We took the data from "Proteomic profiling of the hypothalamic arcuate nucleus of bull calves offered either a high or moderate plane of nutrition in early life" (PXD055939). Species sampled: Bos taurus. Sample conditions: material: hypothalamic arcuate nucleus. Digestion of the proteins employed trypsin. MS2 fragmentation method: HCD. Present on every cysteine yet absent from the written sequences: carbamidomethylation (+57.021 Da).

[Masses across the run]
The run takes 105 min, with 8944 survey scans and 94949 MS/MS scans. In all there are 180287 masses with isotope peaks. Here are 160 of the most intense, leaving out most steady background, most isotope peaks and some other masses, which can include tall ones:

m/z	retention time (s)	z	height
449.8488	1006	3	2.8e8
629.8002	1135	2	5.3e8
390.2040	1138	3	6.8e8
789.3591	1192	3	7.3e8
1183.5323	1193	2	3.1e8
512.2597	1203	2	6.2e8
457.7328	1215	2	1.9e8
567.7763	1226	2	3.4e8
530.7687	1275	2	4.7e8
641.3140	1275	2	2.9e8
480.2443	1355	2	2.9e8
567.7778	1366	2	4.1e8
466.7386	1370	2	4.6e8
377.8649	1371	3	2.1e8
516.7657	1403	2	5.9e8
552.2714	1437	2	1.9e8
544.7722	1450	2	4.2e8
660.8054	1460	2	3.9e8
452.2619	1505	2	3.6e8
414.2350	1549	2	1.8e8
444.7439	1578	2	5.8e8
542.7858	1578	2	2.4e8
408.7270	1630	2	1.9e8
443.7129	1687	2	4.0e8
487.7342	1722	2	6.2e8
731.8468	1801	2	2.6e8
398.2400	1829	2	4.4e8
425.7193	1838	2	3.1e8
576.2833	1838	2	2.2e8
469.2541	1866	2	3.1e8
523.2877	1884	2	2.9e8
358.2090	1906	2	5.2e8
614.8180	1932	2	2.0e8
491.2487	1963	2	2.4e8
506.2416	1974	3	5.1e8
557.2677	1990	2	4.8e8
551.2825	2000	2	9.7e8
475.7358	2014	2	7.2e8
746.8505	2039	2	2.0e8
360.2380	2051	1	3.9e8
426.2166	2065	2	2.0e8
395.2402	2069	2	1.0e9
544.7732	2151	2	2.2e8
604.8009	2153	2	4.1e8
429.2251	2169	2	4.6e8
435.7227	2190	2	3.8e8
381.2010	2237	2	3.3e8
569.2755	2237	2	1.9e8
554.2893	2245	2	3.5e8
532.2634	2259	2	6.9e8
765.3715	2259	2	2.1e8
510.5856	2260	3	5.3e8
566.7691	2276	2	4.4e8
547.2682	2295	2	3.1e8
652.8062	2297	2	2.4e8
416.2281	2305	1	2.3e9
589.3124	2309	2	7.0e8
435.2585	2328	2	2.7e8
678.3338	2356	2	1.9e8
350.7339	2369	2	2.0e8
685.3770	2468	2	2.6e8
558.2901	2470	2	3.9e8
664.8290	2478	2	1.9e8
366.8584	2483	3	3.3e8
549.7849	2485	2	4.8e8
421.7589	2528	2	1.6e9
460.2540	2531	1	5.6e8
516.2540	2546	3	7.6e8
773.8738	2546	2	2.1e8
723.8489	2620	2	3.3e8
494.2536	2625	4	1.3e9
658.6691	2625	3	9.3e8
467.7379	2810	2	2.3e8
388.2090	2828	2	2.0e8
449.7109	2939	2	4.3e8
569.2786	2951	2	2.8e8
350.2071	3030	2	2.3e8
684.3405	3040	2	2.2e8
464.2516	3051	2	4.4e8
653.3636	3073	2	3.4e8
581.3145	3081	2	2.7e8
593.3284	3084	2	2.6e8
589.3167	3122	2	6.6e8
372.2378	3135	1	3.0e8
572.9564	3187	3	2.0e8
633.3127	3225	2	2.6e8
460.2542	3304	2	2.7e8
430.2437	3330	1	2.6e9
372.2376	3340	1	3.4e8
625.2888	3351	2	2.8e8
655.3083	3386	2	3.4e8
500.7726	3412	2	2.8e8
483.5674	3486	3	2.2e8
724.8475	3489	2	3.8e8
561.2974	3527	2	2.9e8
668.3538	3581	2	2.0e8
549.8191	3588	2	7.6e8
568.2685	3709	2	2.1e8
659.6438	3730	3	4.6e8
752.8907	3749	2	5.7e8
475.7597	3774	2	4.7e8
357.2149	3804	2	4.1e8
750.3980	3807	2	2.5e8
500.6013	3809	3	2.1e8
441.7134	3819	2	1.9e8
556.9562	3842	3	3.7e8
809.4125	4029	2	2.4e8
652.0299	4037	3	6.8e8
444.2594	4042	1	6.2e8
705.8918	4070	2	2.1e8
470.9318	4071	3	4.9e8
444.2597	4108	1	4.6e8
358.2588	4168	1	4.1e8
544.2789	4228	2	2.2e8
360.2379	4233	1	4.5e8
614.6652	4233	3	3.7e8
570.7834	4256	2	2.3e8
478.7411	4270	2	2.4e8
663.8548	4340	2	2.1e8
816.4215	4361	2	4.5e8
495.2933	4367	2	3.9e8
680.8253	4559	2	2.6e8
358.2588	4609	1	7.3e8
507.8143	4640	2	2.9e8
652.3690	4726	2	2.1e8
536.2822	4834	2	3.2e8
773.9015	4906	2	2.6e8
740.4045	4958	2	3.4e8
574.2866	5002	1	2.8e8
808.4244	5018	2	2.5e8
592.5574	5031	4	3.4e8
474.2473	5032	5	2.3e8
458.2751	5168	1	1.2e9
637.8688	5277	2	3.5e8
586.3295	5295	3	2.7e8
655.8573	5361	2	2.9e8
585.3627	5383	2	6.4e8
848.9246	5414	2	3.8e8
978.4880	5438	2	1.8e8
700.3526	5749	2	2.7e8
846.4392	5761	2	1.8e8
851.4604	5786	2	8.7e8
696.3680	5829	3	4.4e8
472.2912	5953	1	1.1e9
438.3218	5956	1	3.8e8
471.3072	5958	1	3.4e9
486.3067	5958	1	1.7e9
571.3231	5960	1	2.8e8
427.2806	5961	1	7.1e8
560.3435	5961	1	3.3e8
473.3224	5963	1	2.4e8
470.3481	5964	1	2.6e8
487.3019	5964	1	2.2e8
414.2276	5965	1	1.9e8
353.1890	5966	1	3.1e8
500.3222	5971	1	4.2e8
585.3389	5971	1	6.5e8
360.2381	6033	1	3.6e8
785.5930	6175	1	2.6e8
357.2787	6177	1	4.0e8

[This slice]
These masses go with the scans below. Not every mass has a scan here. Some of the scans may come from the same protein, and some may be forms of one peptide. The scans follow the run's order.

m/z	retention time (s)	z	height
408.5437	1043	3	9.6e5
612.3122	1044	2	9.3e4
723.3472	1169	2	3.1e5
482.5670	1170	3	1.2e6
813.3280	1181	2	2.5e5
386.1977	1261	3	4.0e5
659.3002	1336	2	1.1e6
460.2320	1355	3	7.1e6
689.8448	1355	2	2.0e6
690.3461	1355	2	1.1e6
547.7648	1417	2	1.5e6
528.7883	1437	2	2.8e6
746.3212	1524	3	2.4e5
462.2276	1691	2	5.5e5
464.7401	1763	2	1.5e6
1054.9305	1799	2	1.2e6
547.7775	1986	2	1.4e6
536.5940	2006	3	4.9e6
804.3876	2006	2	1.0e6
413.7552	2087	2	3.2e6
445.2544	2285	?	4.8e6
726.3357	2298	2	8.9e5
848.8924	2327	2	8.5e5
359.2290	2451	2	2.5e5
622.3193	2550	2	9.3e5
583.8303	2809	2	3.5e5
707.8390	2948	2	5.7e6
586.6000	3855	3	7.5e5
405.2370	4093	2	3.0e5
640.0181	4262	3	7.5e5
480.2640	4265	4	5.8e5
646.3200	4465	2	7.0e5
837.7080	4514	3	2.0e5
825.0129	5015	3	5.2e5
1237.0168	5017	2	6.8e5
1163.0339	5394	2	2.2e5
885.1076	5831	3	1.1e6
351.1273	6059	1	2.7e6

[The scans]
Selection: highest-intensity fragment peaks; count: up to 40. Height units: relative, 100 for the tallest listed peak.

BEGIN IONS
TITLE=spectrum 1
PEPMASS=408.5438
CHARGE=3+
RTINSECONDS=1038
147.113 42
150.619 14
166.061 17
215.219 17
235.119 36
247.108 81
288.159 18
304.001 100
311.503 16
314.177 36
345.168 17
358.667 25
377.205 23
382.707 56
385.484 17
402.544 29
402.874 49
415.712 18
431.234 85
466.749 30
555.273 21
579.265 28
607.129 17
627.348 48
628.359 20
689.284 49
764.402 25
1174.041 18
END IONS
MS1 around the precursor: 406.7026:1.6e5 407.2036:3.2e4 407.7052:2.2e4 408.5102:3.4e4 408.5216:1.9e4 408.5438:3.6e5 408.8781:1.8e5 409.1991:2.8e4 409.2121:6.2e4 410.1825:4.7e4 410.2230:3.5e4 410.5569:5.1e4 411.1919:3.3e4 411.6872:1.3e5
Fragment annotation: y1 = 147.113; y3 = 377.205; y5 = 627.348; y5^2+ = 314.177; y6 = 764.402; y6^2+ = 382.707; y7^2+ = 431.234; y8^2+ = 466.749; y8^3+ = 311.503; b5-18 = 579.265; b6-18^2+ = 358.667; precursor-18^3+ = 402.544; precursor-17^3+ = 402.874; internal PH = 235.119
Call: QYAPHHITEK (very high, 99%)

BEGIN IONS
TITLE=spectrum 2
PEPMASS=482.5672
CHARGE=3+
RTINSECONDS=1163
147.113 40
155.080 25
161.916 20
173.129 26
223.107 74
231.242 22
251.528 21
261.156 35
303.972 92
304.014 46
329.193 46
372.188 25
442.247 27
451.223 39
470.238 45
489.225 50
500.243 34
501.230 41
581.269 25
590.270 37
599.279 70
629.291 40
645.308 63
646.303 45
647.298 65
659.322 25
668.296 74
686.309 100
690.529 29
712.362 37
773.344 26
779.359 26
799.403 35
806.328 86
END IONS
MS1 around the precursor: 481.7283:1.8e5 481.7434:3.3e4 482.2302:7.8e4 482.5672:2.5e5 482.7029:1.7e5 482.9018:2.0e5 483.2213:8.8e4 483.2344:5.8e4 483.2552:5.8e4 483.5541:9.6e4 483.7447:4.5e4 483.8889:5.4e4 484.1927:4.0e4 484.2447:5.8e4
Fragment annotation: y1 = 147.113; y2 = 261.156; y5 = 647.298; y11^2+ = 645.308; b4 = 470.238; b5 = 599.279; b6 = 686.309; b7 = 799.403; y3-18 = 372.188; y4-18 = 500.243; y4-17 = 501.230; y5-18 = 629.291; b5-18 = 581.269; b6-18 = 668.296
Call: RPSEESLEQENK (very high, 99%)

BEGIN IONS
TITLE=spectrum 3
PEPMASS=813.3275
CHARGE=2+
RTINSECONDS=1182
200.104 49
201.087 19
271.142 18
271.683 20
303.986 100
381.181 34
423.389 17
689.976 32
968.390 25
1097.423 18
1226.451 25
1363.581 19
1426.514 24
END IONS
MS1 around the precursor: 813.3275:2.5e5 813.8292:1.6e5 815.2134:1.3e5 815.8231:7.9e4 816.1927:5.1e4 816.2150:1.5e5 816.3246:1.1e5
Fragment annotation: y3 = 381.181; y8 = 968.390; y9 = 1097.423; b2 = 200.104; b3 = 271.142; internal AE = 201.087
Call: AQAEEEDEDEVSM(+15.99)K (high, 90%)

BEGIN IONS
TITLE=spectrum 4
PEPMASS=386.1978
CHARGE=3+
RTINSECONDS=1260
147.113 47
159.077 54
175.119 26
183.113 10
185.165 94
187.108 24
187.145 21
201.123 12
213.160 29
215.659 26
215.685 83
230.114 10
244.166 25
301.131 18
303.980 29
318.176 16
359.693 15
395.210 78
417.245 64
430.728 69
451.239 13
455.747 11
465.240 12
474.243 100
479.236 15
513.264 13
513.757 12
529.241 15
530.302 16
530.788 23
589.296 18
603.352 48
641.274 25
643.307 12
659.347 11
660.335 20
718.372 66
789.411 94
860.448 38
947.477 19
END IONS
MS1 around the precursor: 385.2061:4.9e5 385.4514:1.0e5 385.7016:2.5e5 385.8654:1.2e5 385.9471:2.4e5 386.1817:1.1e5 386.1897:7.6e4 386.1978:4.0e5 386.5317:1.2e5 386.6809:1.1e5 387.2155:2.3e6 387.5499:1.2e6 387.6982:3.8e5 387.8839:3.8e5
Fragment annotation: y1 = 147.113; y3 = 318.176; y4 = 417.245; b6 = 641.274
Call: AAHVM(+15.99)DVVGNK (high, 90%)

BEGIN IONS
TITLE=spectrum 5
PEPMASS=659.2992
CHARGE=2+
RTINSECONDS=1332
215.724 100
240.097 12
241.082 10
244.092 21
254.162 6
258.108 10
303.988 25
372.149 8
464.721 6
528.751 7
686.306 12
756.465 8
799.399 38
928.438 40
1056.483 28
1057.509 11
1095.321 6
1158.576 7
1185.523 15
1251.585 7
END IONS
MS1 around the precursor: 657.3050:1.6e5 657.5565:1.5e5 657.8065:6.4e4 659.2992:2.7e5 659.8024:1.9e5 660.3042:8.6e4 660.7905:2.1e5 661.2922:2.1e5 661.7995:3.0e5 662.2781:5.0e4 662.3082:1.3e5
Fragment annotation: b2 = 254.162; b6 = 686.306; b7 = 799.399; b8 = 928.438; b8^2+ = 464.721; b9 = 1056.483; b9^2+ = 528.751; b10 = 1185.523; y2-18 = 244.092; y3-18 = 372.149; internal EQ-18 = 240.097; internal EQ = 258.108
Call: RPSEESLEQEN (very high, 99%)

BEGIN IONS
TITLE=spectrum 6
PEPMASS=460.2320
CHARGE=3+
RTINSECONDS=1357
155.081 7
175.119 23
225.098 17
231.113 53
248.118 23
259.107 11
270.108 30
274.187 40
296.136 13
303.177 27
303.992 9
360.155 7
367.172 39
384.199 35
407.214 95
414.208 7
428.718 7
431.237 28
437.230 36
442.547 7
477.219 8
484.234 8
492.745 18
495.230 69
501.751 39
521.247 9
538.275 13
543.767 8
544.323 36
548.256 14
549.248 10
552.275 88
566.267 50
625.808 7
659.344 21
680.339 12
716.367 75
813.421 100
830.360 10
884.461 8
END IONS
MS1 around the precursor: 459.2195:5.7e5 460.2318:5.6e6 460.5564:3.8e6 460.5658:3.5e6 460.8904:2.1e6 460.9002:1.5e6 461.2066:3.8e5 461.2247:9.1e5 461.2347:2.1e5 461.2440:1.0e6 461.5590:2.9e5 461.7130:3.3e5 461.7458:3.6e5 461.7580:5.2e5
Fragment annotation: y1 = 175.119; y3 = 303.177; y4 = 431.237; y5 = 544.323; y6 = 659.344; y7 = 716.367; y8 = 813.421; y8^2+ = 407.214; y9 = 884.461; b2 = 225.098; b3 = 296.136; b4 = 367.172; b5 = 495.230; b5^2+ = 248.118; b6 = 566.267; y4-17 = 414.208; b5-18 = 477.219; b6-18 = 548.256; a6 = 538.275; internal PG = 155.081; internal PGD = 270.108
Call: HSAAQAPGDLQGAR (very high, 99%)

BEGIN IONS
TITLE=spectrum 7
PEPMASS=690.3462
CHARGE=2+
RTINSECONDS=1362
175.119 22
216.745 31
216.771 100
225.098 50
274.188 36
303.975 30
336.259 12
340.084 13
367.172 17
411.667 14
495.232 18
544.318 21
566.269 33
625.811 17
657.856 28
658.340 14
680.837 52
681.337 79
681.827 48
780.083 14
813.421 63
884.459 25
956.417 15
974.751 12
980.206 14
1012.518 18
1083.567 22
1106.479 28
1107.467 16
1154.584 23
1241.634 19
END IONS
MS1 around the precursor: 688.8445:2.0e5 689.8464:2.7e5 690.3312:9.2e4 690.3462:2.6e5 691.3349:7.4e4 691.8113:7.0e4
Fragment annotation: y1 = 175.119; y5 = 544.318; y8 = 813.421; y9 = 884.459; y10 = 1012.518; y12 = 1154.584; y13 = 1241.634; b2 = 225.098; b4 = 367.172; b5 = 495.232; b6 = 566.269; precursor-18^2+ = 680.837; precursor-17^2+ = 681.337
Call: HSAAQAPGDLQGAR via the M+1 peak (very high, 99%)

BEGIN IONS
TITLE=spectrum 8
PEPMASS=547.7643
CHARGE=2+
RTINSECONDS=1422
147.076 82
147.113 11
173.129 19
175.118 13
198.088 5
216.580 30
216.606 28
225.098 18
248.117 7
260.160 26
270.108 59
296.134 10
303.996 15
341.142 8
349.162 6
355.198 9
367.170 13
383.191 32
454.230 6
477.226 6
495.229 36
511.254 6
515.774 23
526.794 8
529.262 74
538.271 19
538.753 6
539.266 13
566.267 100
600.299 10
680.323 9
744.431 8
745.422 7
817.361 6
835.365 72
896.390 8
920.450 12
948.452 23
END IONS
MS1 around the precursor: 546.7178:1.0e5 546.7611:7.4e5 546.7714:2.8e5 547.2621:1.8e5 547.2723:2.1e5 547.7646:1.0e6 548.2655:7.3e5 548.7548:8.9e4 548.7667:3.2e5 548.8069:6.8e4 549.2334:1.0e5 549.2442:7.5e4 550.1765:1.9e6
Compared with scan 6, this peptide measures about 284.16 Da lighter. Shared peaks include scan 6's b2, b3, b4, b5, b5^2+ and b6. Shifted by that mass: that scan's y4 to 147.076 (y1 here), y5 to 260.160 (y2 here), y8 to 529.262 (y5 here), y9 to 600.299 (y6 here).
Fragment annotation: y1 = 147.076; y2 = 260.160; y5 = 529.262; y6 = 600.299; b2 = 225.098; b3 = 296.134; b4 = 367.170; b5 = 495.229; b5^2+ = 248.117; b6 = 566.267; b9 = 835.365; b10 = 948.452; y5-18 = 511.254; b4-18 = 349.162; b9-18 = 817.361; a6 = 538.271; internal PGD = 270.108; internal APGD = 341.142; internal PGDL = 383.191
Call: HSAAQAPGDLQ (very high, 99%)

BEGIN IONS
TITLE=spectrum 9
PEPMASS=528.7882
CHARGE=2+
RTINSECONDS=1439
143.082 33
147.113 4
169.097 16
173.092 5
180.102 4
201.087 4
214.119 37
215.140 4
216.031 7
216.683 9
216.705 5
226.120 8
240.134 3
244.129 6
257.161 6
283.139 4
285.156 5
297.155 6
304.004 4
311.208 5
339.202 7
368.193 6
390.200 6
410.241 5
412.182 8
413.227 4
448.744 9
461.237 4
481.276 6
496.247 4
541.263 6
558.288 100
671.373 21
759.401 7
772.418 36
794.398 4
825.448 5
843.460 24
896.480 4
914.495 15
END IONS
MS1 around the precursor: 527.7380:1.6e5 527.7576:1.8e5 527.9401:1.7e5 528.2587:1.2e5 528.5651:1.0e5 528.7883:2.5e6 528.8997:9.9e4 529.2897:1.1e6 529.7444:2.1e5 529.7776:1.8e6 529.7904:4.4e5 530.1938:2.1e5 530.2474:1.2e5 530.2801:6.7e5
Fragment annotation: y1 = 147.113; y3 = 390.200; y4 = 461.237; y5 = 558.288; y6 = 671.373; y7 = 772.418; y8 = 843.460; y9 = 914.495; b2 = 143.082; b3 = 214.119; b4 = 285.156; y5-17 = 541.263; y8-18 = 825.448; y8-18^2+ = 413.227; y9-18 = 896.480; y9-18^2+ = 448.744; b5-18 = 368.193; b6-18 = 481.276; a4 = 257.161; internal PA = 169.097; internal AT = 173.092; internal TL = 215.140; internal AAT-18 = 226.120; internal AAT = 244.129; internal PAN = 283.139; internal PANE = 412.182
Call: AAAATLPANEK (very high, 99%)

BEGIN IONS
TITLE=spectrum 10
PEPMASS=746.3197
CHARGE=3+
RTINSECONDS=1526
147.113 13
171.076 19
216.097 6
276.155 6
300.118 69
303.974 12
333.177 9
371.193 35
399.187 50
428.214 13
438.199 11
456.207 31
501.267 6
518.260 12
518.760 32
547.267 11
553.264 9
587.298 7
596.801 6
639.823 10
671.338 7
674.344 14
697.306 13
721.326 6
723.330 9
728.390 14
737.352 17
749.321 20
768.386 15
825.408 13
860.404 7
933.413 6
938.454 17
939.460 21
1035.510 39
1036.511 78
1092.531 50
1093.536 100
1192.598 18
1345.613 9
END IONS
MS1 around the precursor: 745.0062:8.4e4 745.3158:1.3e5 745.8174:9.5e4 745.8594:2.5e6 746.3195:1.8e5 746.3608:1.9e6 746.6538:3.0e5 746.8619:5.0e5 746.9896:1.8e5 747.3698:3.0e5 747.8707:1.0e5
Fragment annotation: y1 = 147.113; y5 = 587.298; y6 = 674.344; y8 = 860.404; b7 = 749.321; a7 = 721.326
Call: HPEGQEAPGESEEDASPEVDK (high, 90%)

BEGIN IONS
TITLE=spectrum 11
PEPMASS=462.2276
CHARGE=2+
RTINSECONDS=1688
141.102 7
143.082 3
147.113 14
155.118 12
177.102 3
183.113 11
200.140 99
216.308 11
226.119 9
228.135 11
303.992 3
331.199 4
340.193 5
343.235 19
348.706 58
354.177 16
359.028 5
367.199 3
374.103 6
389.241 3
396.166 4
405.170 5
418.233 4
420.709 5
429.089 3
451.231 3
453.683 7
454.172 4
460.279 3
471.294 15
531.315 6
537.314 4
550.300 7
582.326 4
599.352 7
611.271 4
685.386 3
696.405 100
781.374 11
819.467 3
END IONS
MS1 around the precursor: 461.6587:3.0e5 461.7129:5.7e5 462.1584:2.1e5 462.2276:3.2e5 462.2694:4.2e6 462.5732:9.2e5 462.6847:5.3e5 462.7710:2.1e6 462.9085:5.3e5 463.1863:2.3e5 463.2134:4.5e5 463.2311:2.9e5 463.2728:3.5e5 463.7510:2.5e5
Fragment annotation: y1 = 147.113; y3 = 367.199; y5 = 611.271; y7 = 781.374; b2 = 143.082
Call: AAGLEDYGK (high, 90%)

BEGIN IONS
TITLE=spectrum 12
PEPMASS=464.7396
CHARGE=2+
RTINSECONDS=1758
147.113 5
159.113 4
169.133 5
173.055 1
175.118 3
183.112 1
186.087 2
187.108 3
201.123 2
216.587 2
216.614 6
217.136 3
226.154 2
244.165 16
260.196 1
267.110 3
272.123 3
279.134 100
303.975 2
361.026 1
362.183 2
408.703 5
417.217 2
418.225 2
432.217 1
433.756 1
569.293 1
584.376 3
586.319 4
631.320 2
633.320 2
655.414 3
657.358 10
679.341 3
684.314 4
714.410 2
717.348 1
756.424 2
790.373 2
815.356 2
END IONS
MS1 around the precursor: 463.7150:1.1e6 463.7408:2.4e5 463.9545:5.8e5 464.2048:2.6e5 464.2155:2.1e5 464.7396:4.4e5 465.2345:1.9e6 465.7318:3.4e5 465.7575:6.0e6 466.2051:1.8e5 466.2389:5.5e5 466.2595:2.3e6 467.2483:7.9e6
Fragment annotation: y1 = 147.113; y2 = 244.165; y5 = 586.319; y6 = 657.358; y7 = 756.424; b2 = 173.055; b3 = 272.123; y2-18 = 226.154; y5-17 = 569.293
Call: GDVANLDPK (very high, 99%)

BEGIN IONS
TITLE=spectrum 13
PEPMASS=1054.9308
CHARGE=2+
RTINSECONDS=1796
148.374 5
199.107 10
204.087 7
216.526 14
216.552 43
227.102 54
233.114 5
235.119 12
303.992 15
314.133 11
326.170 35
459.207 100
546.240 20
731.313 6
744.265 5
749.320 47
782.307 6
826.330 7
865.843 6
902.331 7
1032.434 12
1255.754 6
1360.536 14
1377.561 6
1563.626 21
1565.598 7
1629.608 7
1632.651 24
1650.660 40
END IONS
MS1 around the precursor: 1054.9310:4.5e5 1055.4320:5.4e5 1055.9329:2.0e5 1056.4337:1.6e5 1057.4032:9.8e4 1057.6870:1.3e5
Compared with scan 10, the neutral mass is about 128.09 Da lighter. The peaks in common include that scan's b7. Moved by the same mass: that scan's y5 to 459.207 (y4 here), y6 to 546.240 (y5 here).
Fragment annotation: y2 = 233.114; y4 = 459.207; y5 = 546.240; y13 = 1360.536; b2 = 235.119; b7 = 749.320; b10 = 1032.434; b13 = 1377.561; b15 = 1563.626; b15^2+ = 782.307; b16 = 1650.660; b7-18 = 731.313; b16-18 = 1632.651; b17-17^2+ = 865.843; internal PE-28 = 199.107; internal PE = 227.102; internal SPE = 314.133; internal PEV = 326.170
Call: HPEGQEAPGESEEDASPEVD (high, 90%)

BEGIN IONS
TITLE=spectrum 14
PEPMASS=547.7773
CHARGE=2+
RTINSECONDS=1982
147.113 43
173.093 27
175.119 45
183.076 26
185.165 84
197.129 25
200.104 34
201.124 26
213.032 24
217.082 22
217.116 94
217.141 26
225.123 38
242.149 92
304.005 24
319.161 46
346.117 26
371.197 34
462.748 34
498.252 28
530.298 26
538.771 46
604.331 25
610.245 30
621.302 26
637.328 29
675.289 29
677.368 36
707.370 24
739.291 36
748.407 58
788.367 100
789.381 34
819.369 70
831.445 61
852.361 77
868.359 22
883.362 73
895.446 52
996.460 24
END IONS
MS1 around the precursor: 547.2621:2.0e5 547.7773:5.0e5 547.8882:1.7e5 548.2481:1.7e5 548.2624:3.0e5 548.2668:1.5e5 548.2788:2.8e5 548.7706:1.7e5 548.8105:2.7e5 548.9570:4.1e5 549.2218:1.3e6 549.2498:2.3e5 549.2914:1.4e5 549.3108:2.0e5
Fragment annotation: y1 = 175.119; y4 = 530.298; y5 = 677.368; y6 = 748.407; y7 = 895.446; b2 = 200.104; y7-64 = 831.445; b2-17 = 183.076; precursor-18^2+ = 538.771
Call: AQM(+15.99)AFLNQR (moderate, 75%); or something unlisted (very low, 25%)

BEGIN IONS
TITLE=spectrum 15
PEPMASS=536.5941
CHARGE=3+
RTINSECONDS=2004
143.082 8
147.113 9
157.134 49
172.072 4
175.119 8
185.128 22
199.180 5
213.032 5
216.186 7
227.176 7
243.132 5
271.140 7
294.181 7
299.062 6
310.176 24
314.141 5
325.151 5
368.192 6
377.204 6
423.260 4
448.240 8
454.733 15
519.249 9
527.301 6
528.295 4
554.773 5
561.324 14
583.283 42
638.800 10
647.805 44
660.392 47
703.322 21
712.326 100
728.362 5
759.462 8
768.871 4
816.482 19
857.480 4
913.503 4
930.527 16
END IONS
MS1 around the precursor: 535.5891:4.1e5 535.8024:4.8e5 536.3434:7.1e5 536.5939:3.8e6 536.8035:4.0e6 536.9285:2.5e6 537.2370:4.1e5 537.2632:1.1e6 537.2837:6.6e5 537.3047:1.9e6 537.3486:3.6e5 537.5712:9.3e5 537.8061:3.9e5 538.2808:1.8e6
Fragment annotation: y1 = 175.119; y7^2+ = 454.733; y8^2+ = 519.249; y9^2+ = 554.773; y10^2+ = 583.283; y11^2+ = 647.805; y12^2+ = 712.326; y13^2+ = 768.871; b2 = 185.128; y6-17 = 728.362; y11-18^2+ = 638.800; y12-18^2+ = 703.322; a2 = 157.134; internal LE = 243.132
Call: ALEEGAEYGEEVRR (very high, 99%)
Likely interfering peptide: AANGVVLATEK, charge 2, m/z 536.80; its peaks: b2 = 143.082; y1 = 147.113; y3 = 377.204; y4 = 448.240; y5 = 561.324; y6 = 660.392; y7 = 759.462; y8 = 816.482; y9 = 930.527

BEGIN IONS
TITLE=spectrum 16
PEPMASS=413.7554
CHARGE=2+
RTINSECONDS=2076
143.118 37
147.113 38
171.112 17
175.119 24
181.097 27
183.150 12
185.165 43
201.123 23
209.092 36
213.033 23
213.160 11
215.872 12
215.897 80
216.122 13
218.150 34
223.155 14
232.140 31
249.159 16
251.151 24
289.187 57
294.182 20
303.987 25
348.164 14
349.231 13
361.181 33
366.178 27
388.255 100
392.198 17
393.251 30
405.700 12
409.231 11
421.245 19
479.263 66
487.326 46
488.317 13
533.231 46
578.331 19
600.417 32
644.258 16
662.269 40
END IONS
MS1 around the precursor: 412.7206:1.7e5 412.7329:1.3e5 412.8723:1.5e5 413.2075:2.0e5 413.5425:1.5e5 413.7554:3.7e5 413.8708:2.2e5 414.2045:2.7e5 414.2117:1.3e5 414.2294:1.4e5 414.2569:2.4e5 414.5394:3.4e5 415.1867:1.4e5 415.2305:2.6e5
Fragment annotation: y1 = 147.113; y2 = 218.150; y3 = 289.187; y4 = 388.255; y5 = 487.326; y7^2+ = 349.231; y2-17 = 201.123; b2-18 = 209.092; b4-18 = 421.245
Call: EPLVVAAK (very high, 99%)

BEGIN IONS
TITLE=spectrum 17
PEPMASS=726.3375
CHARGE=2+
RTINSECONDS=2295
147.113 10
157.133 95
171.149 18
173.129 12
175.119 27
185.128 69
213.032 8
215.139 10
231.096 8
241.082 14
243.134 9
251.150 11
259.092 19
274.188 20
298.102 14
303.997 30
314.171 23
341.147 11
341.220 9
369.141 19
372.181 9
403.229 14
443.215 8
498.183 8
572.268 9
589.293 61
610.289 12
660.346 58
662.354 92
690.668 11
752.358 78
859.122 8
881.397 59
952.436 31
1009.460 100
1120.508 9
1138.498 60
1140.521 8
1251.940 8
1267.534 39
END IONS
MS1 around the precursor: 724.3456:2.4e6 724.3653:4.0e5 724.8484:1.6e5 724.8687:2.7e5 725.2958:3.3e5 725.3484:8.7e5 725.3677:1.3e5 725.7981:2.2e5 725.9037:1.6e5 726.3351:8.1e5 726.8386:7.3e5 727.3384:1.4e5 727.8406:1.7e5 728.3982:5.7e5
Fragment annotation: y1 = 175.119; y2 = 274.188; y3 = 403.229; y5 = 589.293; y6 = 752.358; y7 = 881.397; y8 = 952.436; y9 = 1009.460; y10 = 1138.498; y11 = 1267.534; b2 = 185.128; b3 = 314.171; b4 = 443.215; y5-17 = 572.268; a2 = 157.133; internal LE-28 = 215.139; internal EE-28 = 231.096; internal EE-18 = 241.082; internal LE = 243.134; internal EE = 259.092
Call: ALEEGAEYGEEVR (very high, 99%)

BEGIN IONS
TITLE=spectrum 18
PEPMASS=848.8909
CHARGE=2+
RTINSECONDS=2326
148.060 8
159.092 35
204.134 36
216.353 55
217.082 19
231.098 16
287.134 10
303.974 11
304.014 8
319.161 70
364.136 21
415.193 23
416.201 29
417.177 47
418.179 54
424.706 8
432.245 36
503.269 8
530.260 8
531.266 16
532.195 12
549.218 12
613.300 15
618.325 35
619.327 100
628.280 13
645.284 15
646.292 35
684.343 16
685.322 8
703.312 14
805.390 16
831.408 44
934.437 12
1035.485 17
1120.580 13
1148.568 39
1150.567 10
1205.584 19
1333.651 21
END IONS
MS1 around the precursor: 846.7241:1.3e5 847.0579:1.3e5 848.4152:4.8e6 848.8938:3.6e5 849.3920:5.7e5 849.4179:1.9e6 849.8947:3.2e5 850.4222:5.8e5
Fragment annotation: y1 = 148.060; y3 = 364.136; y5 = 549.218; b7 = 613.300; b8 = 684.343; b10 = 934.437; b11 = 1035.485; b12 = 1148.568; b13 = 1205.584; b14 = 1333.651; y5-17 = 532.195; y6-17 = 645.284; a12 = 1120.580; internal GQT = 287.134
Call: ARGGEAAAYSTLGQTDE (very high, 99%)

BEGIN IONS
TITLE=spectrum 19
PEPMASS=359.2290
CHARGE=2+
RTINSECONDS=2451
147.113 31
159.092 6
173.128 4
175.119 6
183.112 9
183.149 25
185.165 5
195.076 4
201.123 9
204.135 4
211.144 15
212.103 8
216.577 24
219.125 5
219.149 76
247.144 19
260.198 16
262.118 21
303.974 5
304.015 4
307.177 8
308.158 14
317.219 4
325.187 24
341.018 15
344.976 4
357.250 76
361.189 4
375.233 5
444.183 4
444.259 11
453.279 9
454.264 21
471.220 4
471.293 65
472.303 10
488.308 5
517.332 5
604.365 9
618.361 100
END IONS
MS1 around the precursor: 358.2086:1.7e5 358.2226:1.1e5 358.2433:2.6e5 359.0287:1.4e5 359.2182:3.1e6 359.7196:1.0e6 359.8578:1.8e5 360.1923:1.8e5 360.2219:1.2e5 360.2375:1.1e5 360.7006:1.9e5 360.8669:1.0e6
Fragment annotation: none
Call: unidentified

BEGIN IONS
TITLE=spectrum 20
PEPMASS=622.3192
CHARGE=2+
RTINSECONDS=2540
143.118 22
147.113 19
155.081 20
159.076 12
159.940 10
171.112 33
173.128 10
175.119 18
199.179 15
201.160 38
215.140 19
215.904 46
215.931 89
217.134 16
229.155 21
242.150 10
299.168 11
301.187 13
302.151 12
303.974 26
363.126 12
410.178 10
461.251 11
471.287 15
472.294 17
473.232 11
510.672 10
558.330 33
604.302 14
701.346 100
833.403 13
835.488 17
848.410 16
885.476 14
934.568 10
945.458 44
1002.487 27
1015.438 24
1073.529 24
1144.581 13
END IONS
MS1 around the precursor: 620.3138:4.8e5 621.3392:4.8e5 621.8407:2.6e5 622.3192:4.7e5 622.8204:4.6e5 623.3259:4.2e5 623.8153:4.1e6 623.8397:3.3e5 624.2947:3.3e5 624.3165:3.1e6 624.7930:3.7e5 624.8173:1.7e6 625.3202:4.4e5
Fragment annotation: y1 = 147.113; y3 = 301.187; y6 = 604.302; y7 = 701.346; y8 = 848.410; y9 = 945.458; y9^2+ = 473.232; y10 = 1002.487; y11 = 1073.529; y12 = 1144.581; b2 = 171.112; b3 = 242.150; b4 = 299.168; a2 = 143.118; internal GPF = 302.151
Call: VAAGPFPSTDGPK (very high, 99%)

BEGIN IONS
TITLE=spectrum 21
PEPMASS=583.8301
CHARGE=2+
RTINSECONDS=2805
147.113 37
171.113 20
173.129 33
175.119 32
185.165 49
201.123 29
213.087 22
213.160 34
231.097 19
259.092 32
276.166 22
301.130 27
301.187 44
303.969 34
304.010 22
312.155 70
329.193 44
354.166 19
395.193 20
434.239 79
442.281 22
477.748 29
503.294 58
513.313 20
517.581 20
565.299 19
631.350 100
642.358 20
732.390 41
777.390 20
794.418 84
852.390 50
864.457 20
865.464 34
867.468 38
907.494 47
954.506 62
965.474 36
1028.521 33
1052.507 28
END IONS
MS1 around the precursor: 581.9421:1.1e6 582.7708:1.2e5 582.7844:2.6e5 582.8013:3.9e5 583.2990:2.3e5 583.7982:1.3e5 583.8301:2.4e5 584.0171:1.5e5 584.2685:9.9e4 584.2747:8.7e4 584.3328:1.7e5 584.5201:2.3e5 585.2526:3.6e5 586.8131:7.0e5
Fragment annotation: y1 = 175.119; y3 = 329.193; y4 = 442.281; y5 = 513.313; y6 = 642.358; y8 = 867.468; y8^2+ = 434.239; y9 = 954.506; y9^2+ = 477.748; b2 = 213.160; a2 = 185.165
Call: IVSPQEALPGR (very high, 99%)

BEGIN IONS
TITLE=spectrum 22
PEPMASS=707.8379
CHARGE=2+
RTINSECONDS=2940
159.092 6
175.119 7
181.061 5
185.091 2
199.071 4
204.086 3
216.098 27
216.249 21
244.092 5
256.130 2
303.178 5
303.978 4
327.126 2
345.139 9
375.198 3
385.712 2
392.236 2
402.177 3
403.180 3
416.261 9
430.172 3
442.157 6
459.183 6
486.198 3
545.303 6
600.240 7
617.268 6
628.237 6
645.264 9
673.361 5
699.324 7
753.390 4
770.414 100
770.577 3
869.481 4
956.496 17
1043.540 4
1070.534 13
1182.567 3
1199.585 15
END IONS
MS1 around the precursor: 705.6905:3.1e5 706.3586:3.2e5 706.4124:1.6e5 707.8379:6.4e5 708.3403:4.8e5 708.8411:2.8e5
Fragment annotation: y1 = 175.119; y2 = 303.178; y3 = 416.261; y4 = 545.303; y5 = 673.361; y6 = 770.414; y6^2+ = 385.712; y7 = 956.496; y8 = 1070.534; y9 = 1199.585; b2 = 216.098; b3 = 345.139; b4 = 459.183; b5 = 645.264; y6-17 = 753.390; y9-17 = 1182.567; b2-17 = 199.071; b3-18 = 327.126; b4-17 = 442.157; b5-17 = 628.237; a5 = 617.268; precursor-17^2+ = 699.324; internal EN = 244.092; internal ENW = 430.172; Imm-W = 159.092
Call: SQENWPQELQR (very high, 99%)

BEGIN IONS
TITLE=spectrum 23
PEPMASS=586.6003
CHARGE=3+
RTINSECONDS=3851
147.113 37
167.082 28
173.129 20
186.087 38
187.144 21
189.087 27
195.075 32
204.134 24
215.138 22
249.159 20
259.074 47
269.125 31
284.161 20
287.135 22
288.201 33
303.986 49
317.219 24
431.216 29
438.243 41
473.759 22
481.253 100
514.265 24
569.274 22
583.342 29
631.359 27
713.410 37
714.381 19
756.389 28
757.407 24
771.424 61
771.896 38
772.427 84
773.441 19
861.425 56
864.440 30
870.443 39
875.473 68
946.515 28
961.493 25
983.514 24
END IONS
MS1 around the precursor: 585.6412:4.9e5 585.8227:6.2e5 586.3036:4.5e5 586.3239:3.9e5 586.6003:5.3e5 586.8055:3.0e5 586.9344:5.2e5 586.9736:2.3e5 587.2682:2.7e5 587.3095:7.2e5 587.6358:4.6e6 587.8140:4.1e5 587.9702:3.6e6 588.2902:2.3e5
Fragment annotation: y1 = 147.113; y5 = 631.359; y7 = 875.473; y7^2+ = 438.243; y8 = 946.515; y8^2+ = 473.759; b2-18 = 259.074
Call: EM(+15.99)ENYEAPFHYLAK (high, 90%)

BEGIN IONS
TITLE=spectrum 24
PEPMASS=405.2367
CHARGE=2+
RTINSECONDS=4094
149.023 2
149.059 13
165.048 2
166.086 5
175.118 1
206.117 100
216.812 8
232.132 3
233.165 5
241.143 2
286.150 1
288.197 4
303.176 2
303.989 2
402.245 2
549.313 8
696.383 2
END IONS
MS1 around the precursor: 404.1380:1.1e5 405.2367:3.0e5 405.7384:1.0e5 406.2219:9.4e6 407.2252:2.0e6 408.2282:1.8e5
Fragment annotation: y1 = 175.118; y3 = 303.176; y4 = 402.245; y5 = 549.313; y6 = 696.383; y3-17 = 286.150; a2 = 233.165
Call: LFFVGAR (high, 90%)

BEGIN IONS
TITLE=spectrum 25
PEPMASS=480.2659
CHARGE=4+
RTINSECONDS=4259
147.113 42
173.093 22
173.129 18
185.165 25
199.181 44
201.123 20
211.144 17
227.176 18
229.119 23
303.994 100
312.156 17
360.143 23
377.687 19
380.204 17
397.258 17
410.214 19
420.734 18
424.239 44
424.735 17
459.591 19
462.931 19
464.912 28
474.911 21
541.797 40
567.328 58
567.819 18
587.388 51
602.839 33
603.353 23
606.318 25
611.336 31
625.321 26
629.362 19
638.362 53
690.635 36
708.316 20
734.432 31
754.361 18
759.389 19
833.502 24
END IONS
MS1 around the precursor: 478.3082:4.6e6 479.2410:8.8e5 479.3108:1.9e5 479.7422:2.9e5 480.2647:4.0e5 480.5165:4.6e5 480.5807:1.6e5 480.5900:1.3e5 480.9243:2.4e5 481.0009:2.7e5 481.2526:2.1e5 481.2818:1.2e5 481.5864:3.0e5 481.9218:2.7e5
Fragment annotation: y1 = 147.113; y3 = 397.258; y6 = 734.432; y7 = 833.502; y10^2+ = 567.328; y11^2+ = 602.839; y12^2+ = 638.362; b2 = 201.123; y12-18^2+ = 629.362; b3-18 = 312.156; b6-18 = 625.321; a2 = 173.129; internal TEE = 360.143
Call: VTEELAAATAQVSHLHLK (high, 90%)

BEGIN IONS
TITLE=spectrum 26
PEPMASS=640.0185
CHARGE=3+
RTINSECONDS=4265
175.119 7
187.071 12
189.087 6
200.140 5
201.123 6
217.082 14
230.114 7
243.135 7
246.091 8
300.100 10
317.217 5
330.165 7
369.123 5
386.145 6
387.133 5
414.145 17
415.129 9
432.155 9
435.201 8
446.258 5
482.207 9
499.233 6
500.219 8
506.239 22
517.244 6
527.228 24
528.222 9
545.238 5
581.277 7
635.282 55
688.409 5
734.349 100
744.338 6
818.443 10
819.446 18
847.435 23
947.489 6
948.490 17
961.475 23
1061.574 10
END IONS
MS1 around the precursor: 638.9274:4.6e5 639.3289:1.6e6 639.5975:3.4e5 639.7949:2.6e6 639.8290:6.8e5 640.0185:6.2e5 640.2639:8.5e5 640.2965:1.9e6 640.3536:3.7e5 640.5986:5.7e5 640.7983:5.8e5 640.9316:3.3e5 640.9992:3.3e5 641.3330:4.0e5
Fragment annotation: b2 = 201.123; b3 = 330.165
Call: VTEELAAATAQVSHLHLK (low, 50%); or YRDAVSGYHRALLQLR (very low, 10%); or something unlisted (low, 40%)
Different peptides fit this precursor.
Likely interfering peptide: TDLEMQIEGLK, charge 2, m/z 638.83; its peaks: b2 = 217.082; y3 = 317.217; y4 = 446.258; y7 = 818.443; y8 = 947.489

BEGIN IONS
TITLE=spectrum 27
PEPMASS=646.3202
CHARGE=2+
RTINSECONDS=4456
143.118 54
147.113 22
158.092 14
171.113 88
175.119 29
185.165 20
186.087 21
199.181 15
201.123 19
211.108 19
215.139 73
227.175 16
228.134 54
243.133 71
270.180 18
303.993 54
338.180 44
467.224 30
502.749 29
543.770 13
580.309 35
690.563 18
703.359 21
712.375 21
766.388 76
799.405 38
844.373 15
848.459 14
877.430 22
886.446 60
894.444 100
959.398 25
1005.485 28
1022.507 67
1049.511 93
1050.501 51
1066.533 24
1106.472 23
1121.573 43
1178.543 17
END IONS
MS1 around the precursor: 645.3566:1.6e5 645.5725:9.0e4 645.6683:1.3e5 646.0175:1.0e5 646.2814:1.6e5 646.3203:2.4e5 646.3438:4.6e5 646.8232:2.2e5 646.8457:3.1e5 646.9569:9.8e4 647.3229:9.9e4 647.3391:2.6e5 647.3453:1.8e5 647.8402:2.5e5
Fragment annotation: y2 = 338.180; y5 = 712.375; y6 = 799.405; y7 = 886.446; y8 = 1049.511; y9 = 1178.543; b2 = 243.133; a2 = 215.139
Call: LEYSSFNIRY (very high, 99%)
Likely interfering peptide: AVVQQWLEYR, charge 2, m/z 646.34; its peaks: b2 = 171.113; y1 = 175.119; b3 = 270.180; y3 = 467.224; y4 = 580.309; y5 = 766.388; y6 = 894.444; y7 = 1022.507; y8 = 1121.573

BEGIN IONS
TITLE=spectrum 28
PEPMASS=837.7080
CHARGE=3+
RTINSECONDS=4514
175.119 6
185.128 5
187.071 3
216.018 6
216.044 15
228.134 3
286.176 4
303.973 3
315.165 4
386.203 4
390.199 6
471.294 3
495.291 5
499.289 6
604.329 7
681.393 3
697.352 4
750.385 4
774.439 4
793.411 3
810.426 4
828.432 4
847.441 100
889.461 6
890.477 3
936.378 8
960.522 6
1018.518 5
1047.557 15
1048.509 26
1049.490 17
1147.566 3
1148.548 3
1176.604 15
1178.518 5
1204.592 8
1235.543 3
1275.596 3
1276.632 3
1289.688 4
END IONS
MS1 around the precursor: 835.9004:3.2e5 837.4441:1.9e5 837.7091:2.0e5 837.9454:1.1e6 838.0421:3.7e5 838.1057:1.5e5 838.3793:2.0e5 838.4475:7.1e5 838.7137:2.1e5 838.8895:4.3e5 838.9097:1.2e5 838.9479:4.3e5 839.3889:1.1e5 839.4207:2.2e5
Fragment annotation: y3 = 390.199; y5 = 604.329; y7 = 774.439; y8 = 889.461; y9 = 1018.518; y10 = 1147.566; b8 = 936.378; b10 = 1178.518; b11 = 1235.543
Call: KDPMDDSFLEGEEEN(+0.98)GLTLNEK (high, 90%)

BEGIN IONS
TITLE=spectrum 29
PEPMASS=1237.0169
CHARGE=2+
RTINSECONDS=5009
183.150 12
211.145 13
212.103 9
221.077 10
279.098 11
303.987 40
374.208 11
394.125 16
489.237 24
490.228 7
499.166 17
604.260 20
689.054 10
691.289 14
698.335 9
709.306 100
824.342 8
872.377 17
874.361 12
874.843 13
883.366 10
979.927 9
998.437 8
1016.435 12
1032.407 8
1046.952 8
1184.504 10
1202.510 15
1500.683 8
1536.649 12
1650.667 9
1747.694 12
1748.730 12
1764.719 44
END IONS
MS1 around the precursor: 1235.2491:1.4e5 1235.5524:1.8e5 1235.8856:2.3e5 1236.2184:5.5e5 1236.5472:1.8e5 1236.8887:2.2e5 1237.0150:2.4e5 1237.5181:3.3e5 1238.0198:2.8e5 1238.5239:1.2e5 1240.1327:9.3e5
Fragment annotation: y2 = 221.077; y4 = 499.166; b6 = 709.306; b7 = 872.377; b9 = 1016.435; b10 = 1202.510; b13 = 1536.649; b14 = 1650.667; b15 = 1764.719; b20^2+ = 1184.504; y6-18 = 691.289; b9-18 = 998.437; b15-17 = 1747.694; b15-17^2+ = 874.361; internal PL-28 = 183.150; internal PL = 211.145; internal NP = 212.103; internal DY = 279.098; internal PLY = 374.208; internal YDD = 394.125; internal PLYD = 489.237; internal PLYDD = 604.260
Call: LLDDHDYGSWGNYNNPLYDDS (very high, 99%)

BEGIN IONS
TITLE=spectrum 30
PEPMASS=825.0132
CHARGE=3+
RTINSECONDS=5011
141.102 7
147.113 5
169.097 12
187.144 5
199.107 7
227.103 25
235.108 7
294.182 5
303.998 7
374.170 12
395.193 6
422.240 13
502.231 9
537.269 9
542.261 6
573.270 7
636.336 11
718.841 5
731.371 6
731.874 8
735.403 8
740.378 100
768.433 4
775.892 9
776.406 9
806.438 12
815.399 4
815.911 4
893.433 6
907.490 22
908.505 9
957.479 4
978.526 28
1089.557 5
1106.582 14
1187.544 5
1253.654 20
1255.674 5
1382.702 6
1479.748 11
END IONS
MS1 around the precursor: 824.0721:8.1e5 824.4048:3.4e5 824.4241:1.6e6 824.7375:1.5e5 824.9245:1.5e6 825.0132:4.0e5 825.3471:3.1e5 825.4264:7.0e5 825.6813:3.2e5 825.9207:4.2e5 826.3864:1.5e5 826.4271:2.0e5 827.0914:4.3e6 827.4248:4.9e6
Fragment annotation: none
Call: LLDDHDYGSWGNYNNPLYDDS (low, 55%); or SMASNNQGSTSEGESDNFTFSFK via the M+1 peak (very low, 5%); or something unlisted (low, 40%)
Different peptides fit this precursor.

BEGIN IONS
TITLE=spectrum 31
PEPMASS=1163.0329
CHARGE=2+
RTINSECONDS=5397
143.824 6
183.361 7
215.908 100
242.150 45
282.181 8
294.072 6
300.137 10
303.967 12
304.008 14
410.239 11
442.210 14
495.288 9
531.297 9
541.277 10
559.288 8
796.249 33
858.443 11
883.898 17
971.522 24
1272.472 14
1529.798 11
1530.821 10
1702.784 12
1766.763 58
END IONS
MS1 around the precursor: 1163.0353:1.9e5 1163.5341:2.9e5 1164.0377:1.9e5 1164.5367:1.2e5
Fragment annotation: y2 = 294.072; y6 = 796.249; y10 = 1272.472; y15 = 1766.763; y15^2+ = 883.898; b2 = 242.150; b5 = 559.288; b14 = 1529.798; b4-18 = 442.210; b5-18 = 541.277; a5 = 531.297; internal PGILN = 495.288
Call: LQMSVPGILNPHEIPEEM(+15.99)CD (high, 90%)

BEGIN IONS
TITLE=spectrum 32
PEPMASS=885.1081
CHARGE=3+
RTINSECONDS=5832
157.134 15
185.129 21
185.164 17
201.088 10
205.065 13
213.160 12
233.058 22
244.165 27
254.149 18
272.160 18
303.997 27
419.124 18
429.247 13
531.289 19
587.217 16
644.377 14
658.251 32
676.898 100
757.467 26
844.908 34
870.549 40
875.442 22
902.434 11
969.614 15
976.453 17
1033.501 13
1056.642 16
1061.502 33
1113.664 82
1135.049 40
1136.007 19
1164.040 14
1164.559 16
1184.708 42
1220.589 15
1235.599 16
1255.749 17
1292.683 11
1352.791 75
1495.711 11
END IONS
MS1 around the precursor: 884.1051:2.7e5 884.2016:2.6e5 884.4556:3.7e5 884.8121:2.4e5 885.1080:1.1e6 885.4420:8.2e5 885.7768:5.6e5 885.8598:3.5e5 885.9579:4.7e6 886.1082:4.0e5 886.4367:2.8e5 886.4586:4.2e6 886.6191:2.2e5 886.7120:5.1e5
Fragment annotation: y2 = 244.165; y13 = 1495.711; y18^2+ = 976.453; y20^2+ = 1061.502; y21^2+ = 1135.049; b2 = 185.129; b3 = 272.160; b3-18 = 254.149; a2 = 157.134
Call: LASLFGLDQAAAGHGNEFFQYTAPK (high, 90%)

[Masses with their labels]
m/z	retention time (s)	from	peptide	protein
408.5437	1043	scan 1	QYAPHHITEK	CHGB
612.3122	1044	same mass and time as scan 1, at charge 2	QYAPHHITEK	CHGB
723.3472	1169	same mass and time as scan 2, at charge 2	RPSEESLEQENK	CHGB
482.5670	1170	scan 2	RPSEESLEQENK	CHGB
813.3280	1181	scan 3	AQAEEEDEDEVSM(+15.99)K	FKBP15
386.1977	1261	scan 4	AAHVM(+15.99)DVVGNK	Acyl-CoA dehydrogenase family member 10 (A0AAA9TJ26)
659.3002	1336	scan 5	RPSEESLEQEN	CHGB
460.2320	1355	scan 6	HSAAQAPGDLQGAR	CHGB
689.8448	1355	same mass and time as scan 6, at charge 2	HSAAQAPGDLQGAR	CHGB
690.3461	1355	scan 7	HSAAQAPGDLQGAR via the M+1 peak	CHGB
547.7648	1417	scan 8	HSAAQAPGDLQ	CHGB
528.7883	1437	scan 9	AAAATLPANEK	SLC7A5
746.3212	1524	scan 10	HPEGQEAPGESEEDASPEVDK	CHGB
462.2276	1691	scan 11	AAGLEDYGK	Acyl-CoA dehydrogenase family member 10 (A0AAA9TJ26)
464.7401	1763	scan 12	GDVANLDPK	SLC7A5
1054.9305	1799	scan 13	HPEGQEAPGESEEDASPEVD	CHGB
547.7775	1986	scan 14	AQM(+15.99)AFLNQR (uncertain)	a variant or close relative of CHGB, if the peptide is right
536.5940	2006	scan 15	ALEEGAEYGEEVRR	CHGB
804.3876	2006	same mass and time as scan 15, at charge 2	ALEEGAEYGEEVRR	CHGB
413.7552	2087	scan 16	EPLVVAAK	MSRA
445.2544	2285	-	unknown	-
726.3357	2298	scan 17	ALEEGAEYGEEVR	CHGB
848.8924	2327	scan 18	ARGGEAAAYSTLGQTDE	CHGB
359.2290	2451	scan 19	unknown	-
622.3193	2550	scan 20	VAAGPFPSTDGPK	SH3PXD2B
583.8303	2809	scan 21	IVSPQEALPGR	MSRA
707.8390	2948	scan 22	SQENWPQELQR	CHGB
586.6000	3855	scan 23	EM(+15.99)ENYEAPFHYLAK	IFT27
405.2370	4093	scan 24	LFFVGAR	SLC7A5
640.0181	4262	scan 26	VTEELAAATAQVSHLHLK (only a guess)	FKBP15, if the peptide is right
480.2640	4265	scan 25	VTEELAAATAQVSHLHLK	FKBP15
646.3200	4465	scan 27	LEYSSFNIRY	ACYP2
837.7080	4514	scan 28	KDPMDDSFLEGEEEN(+0.98)GLTLNEK	CHGB
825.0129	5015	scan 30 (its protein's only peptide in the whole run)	LLDDHDYGSWGNYNNPLYDDS (uncertain)	PARM1, if the peptide is right (rests on one peptide)
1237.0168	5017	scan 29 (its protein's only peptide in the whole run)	LLDDHDYGSWGNYNNPLYDDS	PARM1 (rests on one peptide)
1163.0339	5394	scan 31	LQMSVPGILNPHEIPEEM(+15.99)CD	XPO1
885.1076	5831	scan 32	LASLFGLDQAAAGHGNEFFQYTAPK	FKBP15
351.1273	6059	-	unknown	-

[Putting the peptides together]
- Scans 1, 2, 5, 6, 7, 8, 10, 13, 15, 17, 18, 22 and 28: 12 peptides of Secretogranin-1 (CHGB, P23389). These scans cover residues 228-259, 308-335, 349-360, 392-408, 476-485 and 508-529 of its 646 residues. Scan 14 may belong here too.
- Scans 3, 25 and 32: 3 peptides of peptidylprolyl isomerase (FKBP15, A0AAA9TG77). These scans cover residues 21-45, 641-658 and 1158-1171 of its 1193 residues. Scan 26 may belong here too.
- Scans 4 and 11: 2 peptides of Acyl-CoA dehydrogenase family member 10 (LOC511425, A0AAA9TJ26). These scans cover residues 471-479 and 1039-1049 of its 1121 residues.
- Scans 9, 12 and 24: 3 peptides of Blood-brain barrier large neutral amino acid transporter (SLC7A5, Q9TU26). These scans cover residues 10-20, 220-228 and 347-353 of its 505 residues.
- Scans 16 and 21: 2 peptides of Mitochondrial peptide methionine sulfoxide reductase (MSRA, P54149). These scans cover residues 28-38 and 40-47 of its 233 residues.